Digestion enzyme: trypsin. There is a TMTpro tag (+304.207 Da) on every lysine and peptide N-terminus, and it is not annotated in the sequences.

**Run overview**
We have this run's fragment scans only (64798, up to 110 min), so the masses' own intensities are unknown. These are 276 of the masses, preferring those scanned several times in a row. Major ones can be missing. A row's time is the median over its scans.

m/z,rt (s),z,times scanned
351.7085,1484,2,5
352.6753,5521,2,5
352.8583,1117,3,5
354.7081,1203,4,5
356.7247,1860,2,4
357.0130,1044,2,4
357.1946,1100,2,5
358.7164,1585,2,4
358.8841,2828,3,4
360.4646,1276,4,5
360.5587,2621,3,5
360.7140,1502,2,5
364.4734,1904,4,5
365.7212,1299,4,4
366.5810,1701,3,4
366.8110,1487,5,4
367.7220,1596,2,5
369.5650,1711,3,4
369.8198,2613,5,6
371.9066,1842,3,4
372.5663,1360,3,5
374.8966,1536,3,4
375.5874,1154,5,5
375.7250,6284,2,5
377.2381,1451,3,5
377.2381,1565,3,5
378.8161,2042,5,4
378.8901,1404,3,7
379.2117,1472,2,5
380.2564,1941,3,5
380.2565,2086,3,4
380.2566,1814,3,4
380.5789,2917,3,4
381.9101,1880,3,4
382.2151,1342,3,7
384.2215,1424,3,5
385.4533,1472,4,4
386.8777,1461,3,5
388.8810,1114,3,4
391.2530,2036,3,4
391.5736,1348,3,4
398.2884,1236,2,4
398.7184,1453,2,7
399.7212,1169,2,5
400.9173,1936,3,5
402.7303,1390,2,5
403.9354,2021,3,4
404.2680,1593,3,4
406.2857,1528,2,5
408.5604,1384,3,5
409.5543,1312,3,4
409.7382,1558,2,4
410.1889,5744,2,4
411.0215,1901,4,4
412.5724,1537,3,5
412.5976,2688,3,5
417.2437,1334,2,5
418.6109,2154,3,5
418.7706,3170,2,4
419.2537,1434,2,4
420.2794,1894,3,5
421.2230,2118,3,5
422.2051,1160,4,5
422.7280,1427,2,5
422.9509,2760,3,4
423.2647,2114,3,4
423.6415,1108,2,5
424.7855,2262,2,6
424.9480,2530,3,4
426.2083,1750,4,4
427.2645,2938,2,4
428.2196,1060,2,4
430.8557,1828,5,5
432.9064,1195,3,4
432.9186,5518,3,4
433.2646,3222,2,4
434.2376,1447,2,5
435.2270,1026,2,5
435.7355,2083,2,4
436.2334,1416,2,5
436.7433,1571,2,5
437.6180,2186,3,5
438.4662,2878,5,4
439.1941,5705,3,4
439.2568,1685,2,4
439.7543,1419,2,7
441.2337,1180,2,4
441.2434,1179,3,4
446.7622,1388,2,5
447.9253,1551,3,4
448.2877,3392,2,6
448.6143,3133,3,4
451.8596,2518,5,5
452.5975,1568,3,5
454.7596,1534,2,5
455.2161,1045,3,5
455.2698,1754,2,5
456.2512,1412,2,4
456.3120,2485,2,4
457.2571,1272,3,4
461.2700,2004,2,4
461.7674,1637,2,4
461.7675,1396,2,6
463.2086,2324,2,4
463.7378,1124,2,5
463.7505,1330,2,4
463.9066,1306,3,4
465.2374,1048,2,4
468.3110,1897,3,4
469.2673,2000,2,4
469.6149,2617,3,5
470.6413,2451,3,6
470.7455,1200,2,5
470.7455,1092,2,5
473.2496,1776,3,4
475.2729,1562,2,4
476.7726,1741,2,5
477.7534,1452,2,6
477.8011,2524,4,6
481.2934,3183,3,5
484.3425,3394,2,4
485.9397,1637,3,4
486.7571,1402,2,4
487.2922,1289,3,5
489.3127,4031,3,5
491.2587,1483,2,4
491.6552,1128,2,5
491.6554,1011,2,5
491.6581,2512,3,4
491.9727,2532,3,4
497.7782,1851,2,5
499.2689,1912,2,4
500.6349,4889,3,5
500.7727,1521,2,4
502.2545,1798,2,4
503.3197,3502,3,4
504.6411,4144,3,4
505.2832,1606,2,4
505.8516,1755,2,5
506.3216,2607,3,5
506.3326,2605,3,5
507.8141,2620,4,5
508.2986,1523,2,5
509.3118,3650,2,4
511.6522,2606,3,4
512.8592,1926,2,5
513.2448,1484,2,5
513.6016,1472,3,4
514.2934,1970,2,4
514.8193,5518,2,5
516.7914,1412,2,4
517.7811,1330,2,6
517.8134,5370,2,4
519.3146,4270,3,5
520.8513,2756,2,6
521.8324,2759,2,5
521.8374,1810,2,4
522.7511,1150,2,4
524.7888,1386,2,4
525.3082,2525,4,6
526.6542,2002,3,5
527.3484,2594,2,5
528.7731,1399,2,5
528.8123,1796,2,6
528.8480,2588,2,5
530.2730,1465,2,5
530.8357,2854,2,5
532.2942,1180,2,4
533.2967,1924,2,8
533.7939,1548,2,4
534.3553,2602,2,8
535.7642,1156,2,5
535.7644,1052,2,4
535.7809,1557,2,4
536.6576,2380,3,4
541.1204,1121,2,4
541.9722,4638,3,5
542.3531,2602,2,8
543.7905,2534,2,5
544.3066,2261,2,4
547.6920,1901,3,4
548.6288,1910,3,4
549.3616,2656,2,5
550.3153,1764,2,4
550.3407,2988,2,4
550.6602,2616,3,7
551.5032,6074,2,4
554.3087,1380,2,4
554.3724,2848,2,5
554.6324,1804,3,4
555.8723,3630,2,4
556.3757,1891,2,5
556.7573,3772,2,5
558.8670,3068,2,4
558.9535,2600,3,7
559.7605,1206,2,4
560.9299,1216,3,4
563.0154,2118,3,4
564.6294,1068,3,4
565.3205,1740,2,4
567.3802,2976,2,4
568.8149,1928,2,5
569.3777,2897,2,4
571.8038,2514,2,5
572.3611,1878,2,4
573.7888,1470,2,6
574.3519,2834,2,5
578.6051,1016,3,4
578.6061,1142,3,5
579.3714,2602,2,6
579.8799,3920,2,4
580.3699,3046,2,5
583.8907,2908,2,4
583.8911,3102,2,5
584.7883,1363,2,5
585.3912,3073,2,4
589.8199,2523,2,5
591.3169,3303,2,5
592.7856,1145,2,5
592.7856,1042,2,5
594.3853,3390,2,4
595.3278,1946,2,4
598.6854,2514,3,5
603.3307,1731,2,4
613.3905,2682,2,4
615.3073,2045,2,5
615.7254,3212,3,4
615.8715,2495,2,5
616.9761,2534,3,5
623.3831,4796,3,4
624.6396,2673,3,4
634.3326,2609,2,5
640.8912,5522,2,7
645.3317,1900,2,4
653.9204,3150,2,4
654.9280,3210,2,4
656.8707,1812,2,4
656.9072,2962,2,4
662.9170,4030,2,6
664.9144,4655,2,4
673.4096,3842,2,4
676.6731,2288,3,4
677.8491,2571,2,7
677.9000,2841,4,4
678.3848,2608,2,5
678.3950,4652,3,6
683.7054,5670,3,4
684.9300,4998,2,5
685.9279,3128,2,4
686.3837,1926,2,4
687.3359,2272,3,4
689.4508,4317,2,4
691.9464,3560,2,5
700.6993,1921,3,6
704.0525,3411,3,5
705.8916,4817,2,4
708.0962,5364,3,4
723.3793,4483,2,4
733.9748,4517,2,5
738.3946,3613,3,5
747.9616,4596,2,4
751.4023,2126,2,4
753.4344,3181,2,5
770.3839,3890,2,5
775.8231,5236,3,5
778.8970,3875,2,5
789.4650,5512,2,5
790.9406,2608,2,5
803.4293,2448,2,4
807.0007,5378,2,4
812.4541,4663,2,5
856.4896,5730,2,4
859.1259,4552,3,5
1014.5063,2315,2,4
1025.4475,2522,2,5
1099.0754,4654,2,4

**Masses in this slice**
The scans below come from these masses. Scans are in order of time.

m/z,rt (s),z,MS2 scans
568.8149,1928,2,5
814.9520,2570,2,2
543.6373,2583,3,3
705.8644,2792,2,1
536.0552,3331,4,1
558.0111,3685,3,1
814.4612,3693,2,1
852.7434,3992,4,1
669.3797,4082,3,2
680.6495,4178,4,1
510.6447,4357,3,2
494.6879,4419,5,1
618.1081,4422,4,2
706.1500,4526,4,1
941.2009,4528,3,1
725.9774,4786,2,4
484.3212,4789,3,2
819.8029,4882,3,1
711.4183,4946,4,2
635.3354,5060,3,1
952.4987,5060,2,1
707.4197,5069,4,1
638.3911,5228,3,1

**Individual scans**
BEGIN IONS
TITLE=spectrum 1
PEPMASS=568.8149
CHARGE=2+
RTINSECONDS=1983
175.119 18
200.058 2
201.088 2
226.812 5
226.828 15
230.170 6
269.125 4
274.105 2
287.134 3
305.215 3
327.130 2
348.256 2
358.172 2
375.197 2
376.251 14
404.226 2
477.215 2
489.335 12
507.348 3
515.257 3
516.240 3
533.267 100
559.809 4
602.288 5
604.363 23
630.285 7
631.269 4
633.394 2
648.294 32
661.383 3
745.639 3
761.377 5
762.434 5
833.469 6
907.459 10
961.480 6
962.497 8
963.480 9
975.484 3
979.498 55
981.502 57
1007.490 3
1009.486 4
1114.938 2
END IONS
Ion assignments: y1 +R 175.119; y3 +AE 375.197; y5 +GT 533.267; y6 +N(deam) 648.294; y7 +I 761.377; b1 +A 376.251; b2 +I 489.335; b3 +N(deam) 604.363; b4 +G 661.383; b5 +T 762.434; b6 +A 833.469; y2-NH3 287.134; y3-NH3 358.172; y5-H2O 515.257; y5-NH3 516.240; y6-H2O 630.285; y6-NH3 631.269; a1 348.256; precursor-H2O^2+ 559.809; int. AE 201.088; int. N(deam)GT 274.105; cleaved tag 305.215
Best match: AIN(deam)GTAER
Confidence: almost certain

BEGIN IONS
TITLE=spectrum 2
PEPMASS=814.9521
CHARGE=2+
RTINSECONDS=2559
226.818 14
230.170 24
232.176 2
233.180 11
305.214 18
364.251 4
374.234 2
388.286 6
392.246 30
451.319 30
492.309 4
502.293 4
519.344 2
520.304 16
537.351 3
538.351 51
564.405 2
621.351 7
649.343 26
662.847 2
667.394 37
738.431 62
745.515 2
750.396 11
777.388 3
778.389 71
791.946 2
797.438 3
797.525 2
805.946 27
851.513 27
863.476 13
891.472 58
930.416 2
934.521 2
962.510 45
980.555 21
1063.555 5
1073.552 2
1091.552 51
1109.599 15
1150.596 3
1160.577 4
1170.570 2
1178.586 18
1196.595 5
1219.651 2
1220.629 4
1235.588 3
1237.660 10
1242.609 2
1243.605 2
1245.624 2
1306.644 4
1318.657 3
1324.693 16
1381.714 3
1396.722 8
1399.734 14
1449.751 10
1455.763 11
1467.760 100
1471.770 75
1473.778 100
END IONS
Ion assignments: y1 +K 451.319; y2 +S 538.351; y3 +E 667.394; y4 +A 738.431; y5 +I 851.513; y6 +E 980.555; y7 +E 1109.599; y8 +Q 1237.660; b1 +S 392.246; b2 +Q 520.304; b3 +E 649.343; b4 +E 778.389; b5 +I 891.472; b6 +A 962.510; b7 +E 1091.552; b8 +S 1178.586; y8-H2O 1219.651; y8-NH3 1220.629; b2-H2O 502.293; b8-H2O 1160.577; a1 364.251; a2 492.309; a3 621.351; a4 750.396; a5 863.476; a6 934.521; a7 1063.555; a8 1150.596; precursor-H2O^2+ 805.946; cleaved tag 305.214
Best match: SQEEIAESK
Confidence: almost certain

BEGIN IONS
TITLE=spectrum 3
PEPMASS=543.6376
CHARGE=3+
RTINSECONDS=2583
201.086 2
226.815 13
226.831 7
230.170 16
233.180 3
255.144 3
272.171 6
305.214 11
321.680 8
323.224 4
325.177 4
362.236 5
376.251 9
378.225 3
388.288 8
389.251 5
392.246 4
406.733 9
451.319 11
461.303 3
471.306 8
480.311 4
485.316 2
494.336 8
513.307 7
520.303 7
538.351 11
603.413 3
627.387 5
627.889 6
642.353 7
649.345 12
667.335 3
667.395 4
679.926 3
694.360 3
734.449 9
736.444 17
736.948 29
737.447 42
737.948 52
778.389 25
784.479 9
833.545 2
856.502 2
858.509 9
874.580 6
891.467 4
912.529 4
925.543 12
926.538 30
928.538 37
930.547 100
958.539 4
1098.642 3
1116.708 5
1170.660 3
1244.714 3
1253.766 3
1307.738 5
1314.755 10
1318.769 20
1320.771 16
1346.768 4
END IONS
The same neutral mass as scan 2, in a different charge state and at about the same time. Shared peaks include that scan's b1, b2, b3, b4, b5, y1, y2 and y3.
Ion assignments: y1 +K 451.319; y2 +S 538.351; y3 +E 667.395; b1 +S 392.246; b2 +Q 520.303; b3 +E 649.345; b4 +E 778.389; b5 +I 891.467; cleaved tag 305.214
Best match: SQEEIAESK
Confidence: highly likely

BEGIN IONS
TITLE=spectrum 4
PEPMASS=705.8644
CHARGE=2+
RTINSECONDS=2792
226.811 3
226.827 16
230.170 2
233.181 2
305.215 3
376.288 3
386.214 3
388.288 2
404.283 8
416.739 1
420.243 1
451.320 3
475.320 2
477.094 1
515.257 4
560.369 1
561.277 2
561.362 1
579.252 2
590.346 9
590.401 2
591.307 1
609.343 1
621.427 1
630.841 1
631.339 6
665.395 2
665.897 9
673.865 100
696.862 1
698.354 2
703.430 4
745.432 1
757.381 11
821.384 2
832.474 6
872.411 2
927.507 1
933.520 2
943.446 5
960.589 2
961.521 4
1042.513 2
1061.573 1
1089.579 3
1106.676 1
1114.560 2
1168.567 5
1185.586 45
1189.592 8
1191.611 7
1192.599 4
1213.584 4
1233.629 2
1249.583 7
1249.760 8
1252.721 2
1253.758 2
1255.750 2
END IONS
Ion assignments: y4 579.252; y6 +LE 821.384; b1 +V 404.283; b2 +A 475.320; b3 +D 590.346; b4 +L 703.430; b5 +E 832.474; b6 +E 961.521; b7 +Q 1089.579; y3-CH4SO 386.214; y4-CH4SO 515.257; y6-CH4SO 757.381; y7-CH4SO 872.411; y8-CH4SO 943.446; a1 376.288; a6 933.520; a7 1061.573; precursor-CH4SO^2+ 673.865; precursor-H2O^2+ 696.862; cleaved tag 305.215
Best match: VADLEEQM(ox)R
Confidence: highly likely

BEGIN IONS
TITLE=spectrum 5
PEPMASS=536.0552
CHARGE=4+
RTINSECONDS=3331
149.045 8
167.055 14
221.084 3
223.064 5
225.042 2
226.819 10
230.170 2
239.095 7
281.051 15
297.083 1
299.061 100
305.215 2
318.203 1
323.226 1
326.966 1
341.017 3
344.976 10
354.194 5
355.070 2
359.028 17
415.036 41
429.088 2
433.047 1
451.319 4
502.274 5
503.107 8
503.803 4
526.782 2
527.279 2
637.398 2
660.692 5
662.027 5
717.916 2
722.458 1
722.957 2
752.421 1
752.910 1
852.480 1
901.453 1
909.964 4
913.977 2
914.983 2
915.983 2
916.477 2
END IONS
Ion assignments: y1 +K 451.319; y2 +W 637.398; y3 +D 752.421; y6^2+ +SYK 717.916; b3^2+ +RMD 354.194; b7^2+ 752.910; b7^3+ 502.274; cleaved tag 305.215
Best match: RMDSYKDWK
Confidence: about even

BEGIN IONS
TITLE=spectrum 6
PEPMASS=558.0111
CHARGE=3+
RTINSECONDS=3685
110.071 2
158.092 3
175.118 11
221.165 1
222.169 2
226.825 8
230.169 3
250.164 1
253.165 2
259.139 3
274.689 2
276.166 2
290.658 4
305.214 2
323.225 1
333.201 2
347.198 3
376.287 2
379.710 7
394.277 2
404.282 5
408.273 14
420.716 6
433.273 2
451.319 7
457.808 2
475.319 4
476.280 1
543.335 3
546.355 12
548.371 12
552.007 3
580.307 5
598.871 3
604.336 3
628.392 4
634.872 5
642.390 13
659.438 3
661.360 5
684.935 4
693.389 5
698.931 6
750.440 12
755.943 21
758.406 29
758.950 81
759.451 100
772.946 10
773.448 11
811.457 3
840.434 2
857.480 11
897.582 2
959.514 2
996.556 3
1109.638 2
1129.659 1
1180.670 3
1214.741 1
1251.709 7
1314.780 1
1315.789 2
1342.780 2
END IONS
Ion assignments: y1 +R 175.118; y2 +T 276.166; y4 +SL 476.280; y6 +GA 604.336; y7 +G 661.360; y8 +P 758.406; y8^2+ 379.710; y9 +V 857.480; y13^2+ 634.872; b1 +V 404.282; b2 +A 475.319; b3 +A 546.355; b4 +L 659.438; b5^2+ +R 408.273; b6^2+ +V 457.808; b10^2+ 598.871; b11^2+ +S 642.390; b12^2+ +L 698.931; y1-NH3 158.092; y2-NH3 259.139; y10-NH3 996.556; y11-NH3 1109.638; y12-NH3 1180.670; y13-NH3 1251.709; b6-NH3 897.582; a1 376.287; precursor-H2O^3+ 552.007; cleaved tag 305.214
Best match: VAALRVPGGASLTR
Confidence: almost certain

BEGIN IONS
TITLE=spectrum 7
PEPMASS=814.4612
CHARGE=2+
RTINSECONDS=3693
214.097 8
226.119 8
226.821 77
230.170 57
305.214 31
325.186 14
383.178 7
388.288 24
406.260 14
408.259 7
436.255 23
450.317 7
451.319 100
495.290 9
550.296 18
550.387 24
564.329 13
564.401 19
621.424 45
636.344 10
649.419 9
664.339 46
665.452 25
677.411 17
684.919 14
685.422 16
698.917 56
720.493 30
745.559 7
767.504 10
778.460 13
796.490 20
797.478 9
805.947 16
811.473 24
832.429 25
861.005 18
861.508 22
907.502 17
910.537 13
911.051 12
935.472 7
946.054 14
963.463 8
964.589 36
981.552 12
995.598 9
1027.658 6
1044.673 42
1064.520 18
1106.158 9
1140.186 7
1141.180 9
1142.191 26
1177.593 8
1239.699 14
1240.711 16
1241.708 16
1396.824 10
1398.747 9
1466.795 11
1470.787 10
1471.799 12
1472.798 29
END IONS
Ion assignments: y1 +K 451.319; y2 +I 564.401; y3 +T 665.452; y4 +M 796.490; y6 +PA 964.589; b1 +M 436.255; b2 +N 550.296; b3 +N 664.339; b5 +PA 832.429; b6 +M 963.463; b7 +T 1064.520; b8 +I 1177.593; a1 408.259; a3 636.344; a6 935.472; precursor-NH3^2+ 805.947; cleaved tag 305.214
Best match: MNNPAMTIK
Confidence: almost certain
Likely interfering peptide: TGTLTEGKPQVVAVK (3+, m/z 814.17): y2 550.387; b3 564.329; y3 621.424; b4 677.411; y4 720.493; b5 778.460; b6 907.502; y7 1044.673; b8 1396.824

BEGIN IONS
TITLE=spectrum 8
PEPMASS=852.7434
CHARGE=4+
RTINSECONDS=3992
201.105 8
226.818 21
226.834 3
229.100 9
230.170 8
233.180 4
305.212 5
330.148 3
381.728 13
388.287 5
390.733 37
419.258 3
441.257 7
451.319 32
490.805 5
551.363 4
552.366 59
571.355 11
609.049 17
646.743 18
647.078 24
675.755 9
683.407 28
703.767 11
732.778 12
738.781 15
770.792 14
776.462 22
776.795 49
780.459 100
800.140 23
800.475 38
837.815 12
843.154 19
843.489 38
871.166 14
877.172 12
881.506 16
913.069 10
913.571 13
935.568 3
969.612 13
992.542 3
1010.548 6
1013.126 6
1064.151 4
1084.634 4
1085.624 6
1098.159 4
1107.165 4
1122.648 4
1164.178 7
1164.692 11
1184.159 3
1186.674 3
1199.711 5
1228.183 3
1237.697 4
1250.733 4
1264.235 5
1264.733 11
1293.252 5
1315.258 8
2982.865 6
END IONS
Ion assignments: y1 +K 451.319; y2 +T 552.366; y3 +M 683.407; y4 +P 780.459; y4^2+ 390.733; y5 +T 881.506; y5^2+ 441.257; y6 +E 1010.548; b1 +N 419.258; b3^2+ +KE 490.805; b7^3+ 571.355; b8^2+ +I 913.069; b8^3+ 609.049; b9^2+ +L 969.612; b9^3+ 646.743; b10^2+ +S 1013.126; b10^3+ 675.755; b12^2+ +TS 1107.165; b13^2+ +N 1164.178; b13^3+ 776.462; b14^2+ +A 1199.711; b14^3+ 800.140; b15^2+ +E 1264.235; b15^3+ 843.154; y4-H2O^2+ 381.728; y6-H2O 992.542; b12-H2O^2+ 1098.159; int. PM-CO 201.105; int. PM 229.100; int. TPM 330.148; cleaved tag 305.212; b9^3+ 13C 647.078; b13^3+ 13C 776.795; b14^3+ 13C 800.475; b15^3+ 13C 843.489; b8^2+ 13C 913.571; b15^2+ 13C 1264.733
Best match: NKEGKLEILSTSNAETPMTK
Confidence: almost certain

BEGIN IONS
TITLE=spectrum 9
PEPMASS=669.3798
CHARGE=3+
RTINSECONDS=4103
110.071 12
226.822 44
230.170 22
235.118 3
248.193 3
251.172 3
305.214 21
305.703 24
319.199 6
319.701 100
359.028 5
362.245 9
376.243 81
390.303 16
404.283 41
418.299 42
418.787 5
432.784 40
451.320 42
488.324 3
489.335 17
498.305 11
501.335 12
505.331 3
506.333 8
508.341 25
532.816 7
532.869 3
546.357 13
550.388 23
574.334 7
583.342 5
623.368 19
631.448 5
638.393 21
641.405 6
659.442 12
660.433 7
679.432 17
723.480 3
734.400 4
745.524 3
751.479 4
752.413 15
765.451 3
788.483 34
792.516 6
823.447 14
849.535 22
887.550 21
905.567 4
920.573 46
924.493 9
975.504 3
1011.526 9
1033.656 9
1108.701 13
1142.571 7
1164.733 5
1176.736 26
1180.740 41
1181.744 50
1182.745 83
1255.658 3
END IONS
Ion assignments: y1 +K 451.320; y2 +G 508.341; y3 +D 623.368; y4 +E 752.413; y5 +A 823.447; y6 +T 924.493; y7 +S 1011.526; y8 +M 1142.571; y9 +L 1255.658; b1 +V 404.283; b2 +P 501.335; b3 +H 638.393; b3^2+ 319.701; b4 +L 751.479; b4^2+ 376.243; b5^2+ +L 432.784; b6^2+ +M 498.305; y4-H2O 734.400; b7-H2O^2+ 532.816; b8-H2O^2+ 583.342; a4 723.480; int. PH 235.118; immonium H 110.071; cleaved tag 305.214
Best match: VPHLLMSTAEDGK
Confidence: almost certain
Likely interfering peptide: IAGLEVK (2+, m/z 669.43): b2 489.335; b3 546.357; y2 550.388; b4 659.442; y3 679.432; b5 788.483; y4 792.516; y5 849.535; b6 887.550; y6 920.573

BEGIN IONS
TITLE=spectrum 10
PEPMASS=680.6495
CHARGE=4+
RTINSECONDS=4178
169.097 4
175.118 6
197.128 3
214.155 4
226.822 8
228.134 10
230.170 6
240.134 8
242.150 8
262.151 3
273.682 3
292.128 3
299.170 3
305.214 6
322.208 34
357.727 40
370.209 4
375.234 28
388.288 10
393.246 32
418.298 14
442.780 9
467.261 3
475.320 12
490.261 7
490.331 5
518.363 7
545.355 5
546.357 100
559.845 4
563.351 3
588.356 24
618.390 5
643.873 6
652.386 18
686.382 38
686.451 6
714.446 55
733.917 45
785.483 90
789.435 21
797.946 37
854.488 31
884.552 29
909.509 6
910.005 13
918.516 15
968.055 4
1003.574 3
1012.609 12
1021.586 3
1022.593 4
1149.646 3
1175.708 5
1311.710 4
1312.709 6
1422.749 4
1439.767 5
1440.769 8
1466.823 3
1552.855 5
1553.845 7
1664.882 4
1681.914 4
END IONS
Ion assignments: y1 +R 175.118; y2 +S 262.151; y3 +L 375.234; y4 +D 490.261; y6 +PV 686.382; y7^2+ +K 559.845; y8 +G 1175.708; y8^2+ 588.356; y9^2+ +Q 652.386; y10 +Y 1466.823; y10^2+ 733.917; y11^2+ +Q 797.946; y12^2+ +I 854.488; y13^2+ +Q 918.516; y14^2+ +V 968.055; y15^2+ +A 1003.574; b1 +I 418.298; b2 +G 475.320; b3 +A 546.357; b5 +PA 714.446; b6 +A 785.483; b7 +V 884.552; b8 +Q 1012.609; y9-NH3^2+ 643.873; y11-NH3^2+ 789.435; y13-H2O^2+ 909.509; y13-NH3^2+ 910.005; a3 518.363; a5 686.451; int. AP 169.097; int. PV 197.128; int. QI-CO 214.155; int. VQ 228.134; int. APA 240.134; int. QI 242.150; int. QY 292.128; int. AVQ 299.170; int. QIQ 370.209; int. PAAVQ 467.261; int. GK 490.331; int. QGK 618.390; cleaved tag 305.214
Best match: IGAPAAVQIQYQGKPVDLSR
Confidence: almost certain

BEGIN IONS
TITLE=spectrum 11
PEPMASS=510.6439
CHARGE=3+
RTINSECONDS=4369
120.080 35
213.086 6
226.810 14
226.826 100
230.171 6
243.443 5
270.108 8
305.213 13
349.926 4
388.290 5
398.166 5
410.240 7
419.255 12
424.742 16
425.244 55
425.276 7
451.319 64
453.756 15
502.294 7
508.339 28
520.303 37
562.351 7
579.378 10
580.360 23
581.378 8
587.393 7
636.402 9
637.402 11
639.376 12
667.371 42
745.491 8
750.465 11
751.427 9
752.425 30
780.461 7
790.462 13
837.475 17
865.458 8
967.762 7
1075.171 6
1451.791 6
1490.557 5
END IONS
Ion assignments: y1 +K 451.319; y2 +E 580.360; y4 +GL 750.465; b1 +N 419.255; b2 +T 520.303; b3 +F 667.371; b4 +L 780.461; b5 +G 837.475; y2-H2O 562.351; b2-H2O 502.294; a3 639.376; immonium F 120.080; cleaved tag 305.213
Best match: NTFLGLEK
Confidence: almost certain

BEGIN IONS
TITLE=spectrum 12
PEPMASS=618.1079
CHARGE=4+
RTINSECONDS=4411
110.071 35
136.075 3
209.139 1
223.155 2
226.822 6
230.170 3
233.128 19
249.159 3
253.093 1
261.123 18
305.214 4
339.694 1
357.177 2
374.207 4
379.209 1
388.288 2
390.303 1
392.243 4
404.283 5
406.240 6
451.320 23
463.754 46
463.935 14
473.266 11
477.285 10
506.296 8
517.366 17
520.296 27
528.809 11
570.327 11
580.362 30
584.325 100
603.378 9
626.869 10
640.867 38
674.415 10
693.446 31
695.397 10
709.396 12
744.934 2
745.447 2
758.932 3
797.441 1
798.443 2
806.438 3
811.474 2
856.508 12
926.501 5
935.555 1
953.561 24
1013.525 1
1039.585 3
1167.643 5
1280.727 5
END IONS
Ion assignments: y1 +K 451.320; y2 +E 580.362; y3 +L 693.446; y4 +Y 856.508; y5 +P 953.561; y5^2+ 477.285; b3 +IGQ 603.378; b4 +A 674.415; b5 +H 811.474; b5^2+ 406.240; b6 +D 926.501; b6^2+ 463.754; b7 +I 1039.585; b7^2+ 520.296; b8 +Q 1167.643; b8^2+ 584.325; b9 +I 1280.727; b9^2+ 640.867; b10^2+ +H 709.396; b10^3+ 473.266; b11^2+ +V 758.932; y5-H2O 935.555; a1 390.303; int. PY-CO 233.128; int. HD 253.093; int. PY 261.123; int. DIQ 357.177; int. PYL 374.207; int. QIH 379.209; immonium H 110.071; immonium Y 136.075; cleaved tag 305.214
Best match: IGQAHDIQIHVPYLEK
Confidence: almost certain

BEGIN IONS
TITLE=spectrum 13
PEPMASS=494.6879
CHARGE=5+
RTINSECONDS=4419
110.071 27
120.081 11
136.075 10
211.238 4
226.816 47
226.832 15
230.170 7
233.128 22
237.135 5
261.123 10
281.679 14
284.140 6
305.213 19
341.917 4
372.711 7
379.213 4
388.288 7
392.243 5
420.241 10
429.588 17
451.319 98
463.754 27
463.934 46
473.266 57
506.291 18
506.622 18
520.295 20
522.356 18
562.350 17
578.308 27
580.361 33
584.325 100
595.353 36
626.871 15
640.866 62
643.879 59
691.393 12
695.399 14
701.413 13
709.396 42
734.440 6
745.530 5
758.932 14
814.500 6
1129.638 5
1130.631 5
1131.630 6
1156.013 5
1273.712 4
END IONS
Same neutral mass as scan 12, in a different charge state and at about the same time. The peaks in common include scan 12's b7^2+, b8^2+, b9^2+, b10^2+, b10^3+, b11^2+, y1 and y2.
Ion assignments: y1 +K 451.319; y2 +E 580.361; y7^2+ 595.353; b6^2+ 463.754; b7^2+ +I 520.295; b8^2+ +Q 584.325; b9^2+ +I 640.866; b10^2+ +H 709.396; b10^3+ 473.266; b11^2+ +V 758.932; b11^3+ 506.291; y2-H2O 562.350; y2-H2O^2+ 281.679; y4-NH3^2+ 420.241; int. PY-CO 233.128; int. HV 237.135; int. PY 261.123; immonium H 110.071; immonium Y 136.075; cleaved tag 305.213; b11^3+ 13C 506.622
Best match: IGQAHDIQIHVPYLEK
Confidence: almost certain

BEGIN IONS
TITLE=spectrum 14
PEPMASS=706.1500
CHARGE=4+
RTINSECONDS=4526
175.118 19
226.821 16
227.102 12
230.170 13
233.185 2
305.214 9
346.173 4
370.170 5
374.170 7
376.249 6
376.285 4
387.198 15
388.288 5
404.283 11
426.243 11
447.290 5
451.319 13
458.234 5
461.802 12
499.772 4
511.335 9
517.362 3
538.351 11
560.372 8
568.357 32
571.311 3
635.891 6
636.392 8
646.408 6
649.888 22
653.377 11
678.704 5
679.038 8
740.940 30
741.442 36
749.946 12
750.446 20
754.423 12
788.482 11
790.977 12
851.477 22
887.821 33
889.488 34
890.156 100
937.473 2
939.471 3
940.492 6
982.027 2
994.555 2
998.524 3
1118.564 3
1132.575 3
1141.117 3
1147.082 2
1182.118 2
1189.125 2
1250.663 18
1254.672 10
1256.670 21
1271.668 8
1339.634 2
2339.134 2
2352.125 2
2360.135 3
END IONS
Ion assignments: y1 +K 451.319; y2 +S 538.351; y3 +D 653.377; y4 +T 754.423; y5 +P 851.477; y5^2+ 426.243; y6^2+ +F 499.772; b4^2+ 461.802; b5^2+ +V 511.335; b6^2+ +N 568.357; b7^2+ +Y 649.888; b9^2+ +LS 749.946; b9-H2O^2+ 740.940; int. FPT 346.173; int. PEF 374.170; cleaved tag 305.214; b9-H2O^2+ 13C 741.442; b9^2+ 13C 750.446
Best match: GKGAVNYLSVPEFPTDSK
Confidence: almost certain

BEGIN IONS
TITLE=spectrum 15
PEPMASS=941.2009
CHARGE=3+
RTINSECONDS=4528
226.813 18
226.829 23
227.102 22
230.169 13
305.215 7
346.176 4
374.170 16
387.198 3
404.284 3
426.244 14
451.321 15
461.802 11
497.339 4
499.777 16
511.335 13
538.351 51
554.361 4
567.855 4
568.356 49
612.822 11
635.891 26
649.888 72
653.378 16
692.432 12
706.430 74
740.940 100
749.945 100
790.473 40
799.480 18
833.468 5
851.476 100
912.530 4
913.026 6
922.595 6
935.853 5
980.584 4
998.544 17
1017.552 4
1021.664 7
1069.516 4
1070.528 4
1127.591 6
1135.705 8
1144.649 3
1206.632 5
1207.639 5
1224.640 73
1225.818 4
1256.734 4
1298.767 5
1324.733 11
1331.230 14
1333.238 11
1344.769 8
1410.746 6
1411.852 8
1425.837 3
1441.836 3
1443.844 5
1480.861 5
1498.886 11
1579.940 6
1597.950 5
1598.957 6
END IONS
The same neutral mass as scan 14, in a different charge state and at about the same time. Shared peaks include scan 14's b7^2+, b9^2+, y1, y2, y3, y5, y5^2+ and y6^2+.
Ion assignments: y1 +K 451.321; y2 +S 538.351; y3 +D 653.378; y5 +PT 851.476; y5^2+ 426.244; y6 +F 998.544; y6^2+ 499.777; y7 +E 1127.591; y8 +P 1224.640; y8^2+ 612.822; y10 +SV 1410.746; b4 922.595; b4^2+ 461.802; b5 +V 1021.664; b5^2+ 511.335; b6 +N 1135.705; b6^2+ 568.356; b7 +Y 1298.767; b7^2+ 649.888; b8 +L 1411.852; b8^2+ 706.430; b9 +S 1498.886; b9^2+ 749.945; b10 +V 1597.950; b10^2+ 799.480; b12^2+ +PE 912.530; y5-H2O 833.468; y8-H2O 1206.632; b9-H2O 1480.861; b9-H2O^2+ 740.940; b10-H2O 1579.940; b10-H2O^2+ 790.473; int. PE 227.102; int. FPT 346.176; int. PEF 374.170; cleaved tag 305.215; b12^2+ 13C 913.026; y8-H2O 13C 1207.639; b10 13C 1598.957
Best match: GKGAVNYLSVPEFPTDSK
Confidence: almost certain

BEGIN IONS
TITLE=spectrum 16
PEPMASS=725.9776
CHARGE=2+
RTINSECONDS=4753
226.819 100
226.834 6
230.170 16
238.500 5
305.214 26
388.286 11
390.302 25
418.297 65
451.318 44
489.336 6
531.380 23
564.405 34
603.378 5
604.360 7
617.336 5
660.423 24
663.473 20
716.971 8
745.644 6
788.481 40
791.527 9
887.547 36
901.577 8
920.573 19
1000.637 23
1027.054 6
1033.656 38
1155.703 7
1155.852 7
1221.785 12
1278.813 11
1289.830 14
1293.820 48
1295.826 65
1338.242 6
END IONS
Ion assignments: y1 +K 451.318; y2 +L 564.405; y3 +V 663.473; y4 +Q 791.527; y5 +E 920.573; y6 +I 1033.656; b1 +I 418.297; b2 +I 531.380; b3 +E 660.423; b4 +Q 788.481; b5 +V 887.547; b6 +L 1000.637; a1 390.302; precursor-H2O^2+ 716.971; cleaved tag 305.214
Best match: IIEQVLK
Confidence: almost certain

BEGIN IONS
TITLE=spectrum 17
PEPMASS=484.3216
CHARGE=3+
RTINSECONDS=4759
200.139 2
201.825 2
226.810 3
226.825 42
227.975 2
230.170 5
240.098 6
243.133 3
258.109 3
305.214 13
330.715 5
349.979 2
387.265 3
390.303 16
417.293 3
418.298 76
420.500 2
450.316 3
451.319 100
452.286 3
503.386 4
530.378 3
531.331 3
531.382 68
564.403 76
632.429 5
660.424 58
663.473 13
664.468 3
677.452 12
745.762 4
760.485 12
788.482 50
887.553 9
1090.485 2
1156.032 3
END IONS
The same neutral mass as scan 16, in a different charge state and at about the same time. Recurring here: that scan's b1, b2, b3, b4, b5, y1, y2 and y3.
Ion assignments: y1 +K 451.319; y2 +L 564.403; y3 +V 663.473; b1 +I 418.298; b2 +I 531.382; b3 +E 660.424; b4 +Q 788.482; b5 +V 887.553; a1 390.303; a2 503.386; a3 632.429; a4 760.485; int. EQ-H2O 240.098; int. IE 243.133; int. EQ 258.109; cleaved tag 305.214
Best match: IIEQVLK
Confidence: almost certain

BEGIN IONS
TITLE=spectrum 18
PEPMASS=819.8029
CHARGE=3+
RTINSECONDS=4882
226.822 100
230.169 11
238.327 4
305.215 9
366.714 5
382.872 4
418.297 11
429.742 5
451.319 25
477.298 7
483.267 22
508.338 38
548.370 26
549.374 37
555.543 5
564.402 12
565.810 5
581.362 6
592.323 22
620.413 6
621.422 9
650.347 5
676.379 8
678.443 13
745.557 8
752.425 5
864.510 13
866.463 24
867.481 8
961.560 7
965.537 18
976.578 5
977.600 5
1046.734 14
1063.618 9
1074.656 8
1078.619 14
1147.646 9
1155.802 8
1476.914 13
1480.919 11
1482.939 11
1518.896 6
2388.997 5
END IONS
Ion assignments: y1 +K 451.319; y2 +G 508.338; y3 +I 621.422; y4 +G 678.443; y6 +GE 864.510; y7 +I 977.600; b1 +I 418.297; b2 +Y 581.362; b5 +GGG 752.425; b6 +N 866.463; b7 +V 965.537; b8 +I 1078.619; b9-H2O 1147.646; cleaved tag 305.215
Best match: IYGGGNVISVSQIGEGIGK selected as M+1
Confidence: highly likely

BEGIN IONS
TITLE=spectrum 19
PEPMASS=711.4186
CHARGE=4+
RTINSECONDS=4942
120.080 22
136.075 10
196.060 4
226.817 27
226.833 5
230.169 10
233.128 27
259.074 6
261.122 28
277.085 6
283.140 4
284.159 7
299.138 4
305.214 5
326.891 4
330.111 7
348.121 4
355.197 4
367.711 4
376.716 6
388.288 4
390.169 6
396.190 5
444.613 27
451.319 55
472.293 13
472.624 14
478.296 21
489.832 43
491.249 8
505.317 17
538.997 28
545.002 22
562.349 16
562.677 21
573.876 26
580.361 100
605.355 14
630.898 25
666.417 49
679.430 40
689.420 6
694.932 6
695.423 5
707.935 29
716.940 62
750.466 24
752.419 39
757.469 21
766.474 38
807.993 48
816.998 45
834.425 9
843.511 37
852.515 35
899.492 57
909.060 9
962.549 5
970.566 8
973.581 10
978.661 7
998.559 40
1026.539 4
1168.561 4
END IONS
Ion assignments: y1 +K 451.319; y2 +E 580.361; y3 +V 679.430; y4 +A 750.466; y6 +EM(ox) 1026.539; b3 +LKQ 978.661; b3^2+ 489.832; b5^2+ +PA 573.876; b6^2+ +N 630.898; b7^2+ +A 666.417; b8^2+ +T 716.940; b9^2+ +V 766.474; b10^2+ +T 816.998; b11^2+ +A 852.515; b12^2+ +I 909.060; b13^2+ +E 973.581; y2-H2O 562.349; y6-CH4SO 962.549; b8-H2O^2+ 707.935; b9-H2O^2+ 757.469; b10-H2O^2+ 807.993; b11-H2O^2+ 843.511; precursor-CH4SO^4+ 695.423; int. EM(ox)-H2O 259.074; int. EM(ox) 277.085; int. PAN 283.140; int. EM(ox)A-H2O 330.111; int. EM(ox)A 348.121; int. IEM(ox) 390.169; cleaved tag 305.214
Best match: LKQPANATVTAIEM(ox)AVEK
Confidence: almost certain

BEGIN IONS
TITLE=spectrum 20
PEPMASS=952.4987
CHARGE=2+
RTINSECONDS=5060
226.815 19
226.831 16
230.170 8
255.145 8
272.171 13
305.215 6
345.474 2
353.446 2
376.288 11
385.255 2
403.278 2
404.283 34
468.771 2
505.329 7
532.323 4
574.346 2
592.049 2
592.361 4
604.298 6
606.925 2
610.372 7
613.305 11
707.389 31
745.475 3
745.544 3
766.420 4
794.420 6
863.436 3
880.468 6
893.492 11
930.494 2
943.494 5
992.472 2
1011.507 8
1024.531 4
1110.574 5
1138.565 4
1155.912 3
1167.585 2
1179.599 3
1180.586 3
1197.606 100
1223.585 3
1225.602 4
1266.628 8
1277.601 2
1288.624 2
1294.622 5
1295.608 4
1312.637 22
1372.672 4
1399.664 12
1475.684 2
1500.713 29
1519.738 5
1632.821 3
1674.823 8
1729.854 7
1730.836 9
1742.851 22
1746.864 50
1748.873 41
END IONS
Ion assignments: y2 +PR 272.171; y3 +I 385.255; y4 +F 532.323; y6 +SF 766.420; y7 +N 880.468; y8 +M 1011.507; y9 +V 1110.574; y10 +S 1197.606; y11 +N(deam) 1312.637; y12 +S 1399.664; y13 +T 1500.713; b1 +V 404.283; b2 +T 505.329; b3 +S 592.361; b4 +N(deam) 707.389; b5 +S 794.420; b6 +V 893.492; b7 +M 1024.531; b8 +N 1138.565; b9 +S 1225.602; b10 +F 1372.672; b11 +F 1519.738; b12 +I 1632.821; y2-NH3 255.145; y7-NH3 863.436; y10-H2O 1179.599; y10-NH3 1180.586; y11-H2O 1294.622; y11-NH3 1295.608; b3-H2O 574.346; a1 376.288; precursor-H2O^2+ 943.494; cleaved tag 305.215
Best match: VTSN(deam)SVMNSFFIPR
Confidence: almost certain

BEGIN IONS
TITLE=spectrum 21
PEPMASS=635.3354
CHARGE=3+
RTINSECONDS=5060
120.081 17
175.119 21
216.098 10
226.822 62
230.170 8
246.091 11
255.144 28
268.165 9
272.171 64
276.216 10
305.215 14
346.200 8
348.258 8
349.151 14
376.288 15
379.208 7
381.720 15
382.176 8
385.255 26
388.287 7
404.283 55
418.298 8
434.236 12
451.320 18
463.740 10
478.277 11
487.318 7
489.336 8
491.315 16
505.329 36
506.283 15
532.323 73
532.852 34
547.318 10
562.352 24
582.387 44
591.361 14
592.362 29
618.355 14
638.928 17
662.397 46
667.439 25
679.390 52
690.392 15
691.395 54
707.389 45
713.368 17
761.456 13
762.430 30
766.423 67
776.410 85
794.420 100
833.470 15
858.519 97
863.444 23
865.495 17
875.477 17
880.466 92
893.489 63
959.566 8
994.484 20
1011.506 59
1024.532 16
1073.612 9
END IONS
Same neutral mass as scan 20, at another charge and at about the same time. The peaks in common include that scan's b6, b7, y2, y3, y4, y6, y7 and y8.
Ion assignments: y1 +R 175.119; y2 +P 272.171; y3 +I 385.255; y4 +F 532.323; y5 +F 679.390; y6 +S 766.423; y7 +N 880.466; y8 +M 1011.506; b1 +V 404.283; b2 +T 505.329; b3 +S 592.362; b4 +N(deam) 707.389; b5 +S 794.420; b6 +V 893.489; b7 +M 1024.532; y2-NH3 255.144; y7-NH3 863.444; y8-NH3 994.484; b2-H2O 487.318; b5-H2O 776.410; b6-H2O 875.477; a1 376.288; a6 865.495; int. MN 246.091; int. NSF 349.151; int. SFF 382.176; immonium F 120.081; cleaved tag 305.215
Best match: VTSN(deam)SVMNSFFIPR
Confidence: almost certain

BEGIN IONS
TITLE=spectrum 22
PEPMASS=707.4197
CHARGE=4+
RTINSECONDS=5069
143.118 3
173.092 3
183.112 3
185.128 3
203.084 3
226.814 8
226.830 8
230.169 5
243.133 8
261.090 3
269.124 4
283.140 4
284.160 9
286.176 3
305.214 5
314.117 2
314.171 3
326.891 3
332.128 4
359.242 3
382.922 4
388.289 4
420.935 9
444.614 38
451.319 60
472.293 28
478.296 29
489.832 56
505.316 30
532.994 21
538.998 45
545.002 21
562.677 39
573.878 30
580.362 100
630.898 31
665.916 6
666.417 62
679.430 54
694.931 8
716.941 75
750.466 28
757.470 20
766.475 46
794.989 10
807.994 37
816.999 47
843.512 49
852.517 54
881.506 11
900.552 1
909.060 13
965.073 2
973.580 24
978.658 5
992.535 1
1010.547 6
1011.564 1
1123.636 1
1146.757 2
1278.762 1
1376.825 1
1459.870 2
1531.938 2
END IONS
Compared with scan 19, this peptide measures about 16.00 Da lighter. The peaks in common include scan 19's b10^2+, b11^2+, b12^2+, b13^2+, y1, y2, y3 and y4. Shifted by that mass: scan 19's y6 to 1010.547.
Ion assignments: y1 +K 451.319; y2 +E 580.362; y3 +V 679.430; y4 +A 750.466; y5 +M 881.506; y6 +E 1010.547; y7 +I 1123.636; b3 +LKQ 978.658; b3^2+ 489.832; b5 +PA 1146.757; b5^2+ 573.878; b6^2+ +N 630.898; b7^2+ +A 666.417; b8^2+ +T 716.941; b9 +V 1531.938; b9^2+ 766.475; b10^2+ +T 816.999; b11^2+ +A 852.517; b12^2+ +I 909.060; b13^2+ +E 973.580; y6-H2O 992.535; b9-H2O^2+ 757.470; b10-H2O^2+ 807.994; b11-H2O^2+ 843.512; b12-NH3^2+ 900.552; b13-NH3^2+ 965.073; int. AT 173.092; int. AI 185.128; int. MA 203.084; int. IE 243.133; int. EM 261.090; int. PAN 283.140; int. TAI 286.176; int. EMA-H2O 314.117; int. AIE 314.171; int. EMA 332.128; cleaved tag 305.214
Best match: LKQPANATVTAIEMAVEK
Confidence: almost certain

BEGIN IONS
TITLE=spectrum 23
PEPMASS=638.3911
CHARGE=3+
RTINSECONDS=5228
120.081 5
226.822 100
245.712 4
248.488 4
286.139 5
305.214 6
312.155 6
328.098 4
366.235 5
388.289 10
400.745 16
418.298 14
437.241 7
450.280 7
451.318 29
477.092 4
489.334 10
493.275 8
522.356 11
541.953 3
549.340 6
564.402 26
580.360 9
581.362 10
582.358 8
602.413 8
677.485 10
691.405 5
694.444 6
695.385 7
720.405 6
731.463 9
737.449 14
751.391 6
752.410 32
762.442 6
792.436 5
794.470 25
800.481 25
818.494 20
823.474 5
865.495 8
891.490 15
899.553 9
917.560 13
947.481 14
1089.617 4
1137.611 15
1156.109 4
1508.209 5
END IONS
Ion assignments: y1 +K 451.318; y2 +I 564.402; y3 +L 677.485; b1 +L 418.298; b2 +Y 581.362; b4 +GV 737.449; b5 +G 794.470; b8 +IDD 1137.611; int. GID 286.139; cleaved tag 305.214
Best match: LYGVGIDDVLIK
Confidence: almost certain

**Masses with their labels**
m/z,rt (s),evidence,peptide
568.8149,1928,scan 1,AIN(deam)GTAER
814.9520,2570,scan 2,SQEEIAESK
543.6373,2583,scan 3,SQEEIAESK
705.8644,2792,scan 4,VADLEEQM(ox)R
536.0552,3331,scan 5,RMDSYKDWK (uncertain)
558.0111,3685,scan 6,VAALRVPGGASLTR
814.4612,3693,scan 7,MNNPAMTIK
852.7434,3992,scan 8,NKEGKLEILSTSNAETPMTK
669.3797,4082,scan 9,VPHLLMSTAEDGK
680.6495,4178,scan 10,IGAPAAVQIQYQGKPVDLSR
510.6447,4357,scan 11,NTFLGLEK
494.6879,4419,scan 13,IGQAHDIQIHVPYLEK
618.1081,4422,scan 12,IGQAHDIQIHVPYLEK
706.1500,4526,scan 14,GKGAVNYLSVPEFPTDSK
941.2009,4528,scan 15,GKGAVNYLSVPEFPTDSK
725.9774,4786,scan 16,IIEQVLK
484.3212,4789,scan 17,IIEQVLK
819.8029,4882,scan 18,IYGGGNVISVSQIGEGIGK selected as M+1
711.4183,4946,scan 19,LKQPANATVTAIEM(ox)AVEK
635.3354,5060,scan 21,VTSN(deam)SVMNSFFIPR
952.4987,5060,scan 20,VTSN(deam)SVMNSFFIPR
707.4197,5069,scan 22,LKQPANATVTAIEMAVEK
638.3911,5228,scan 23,LYGVGIDDVLIK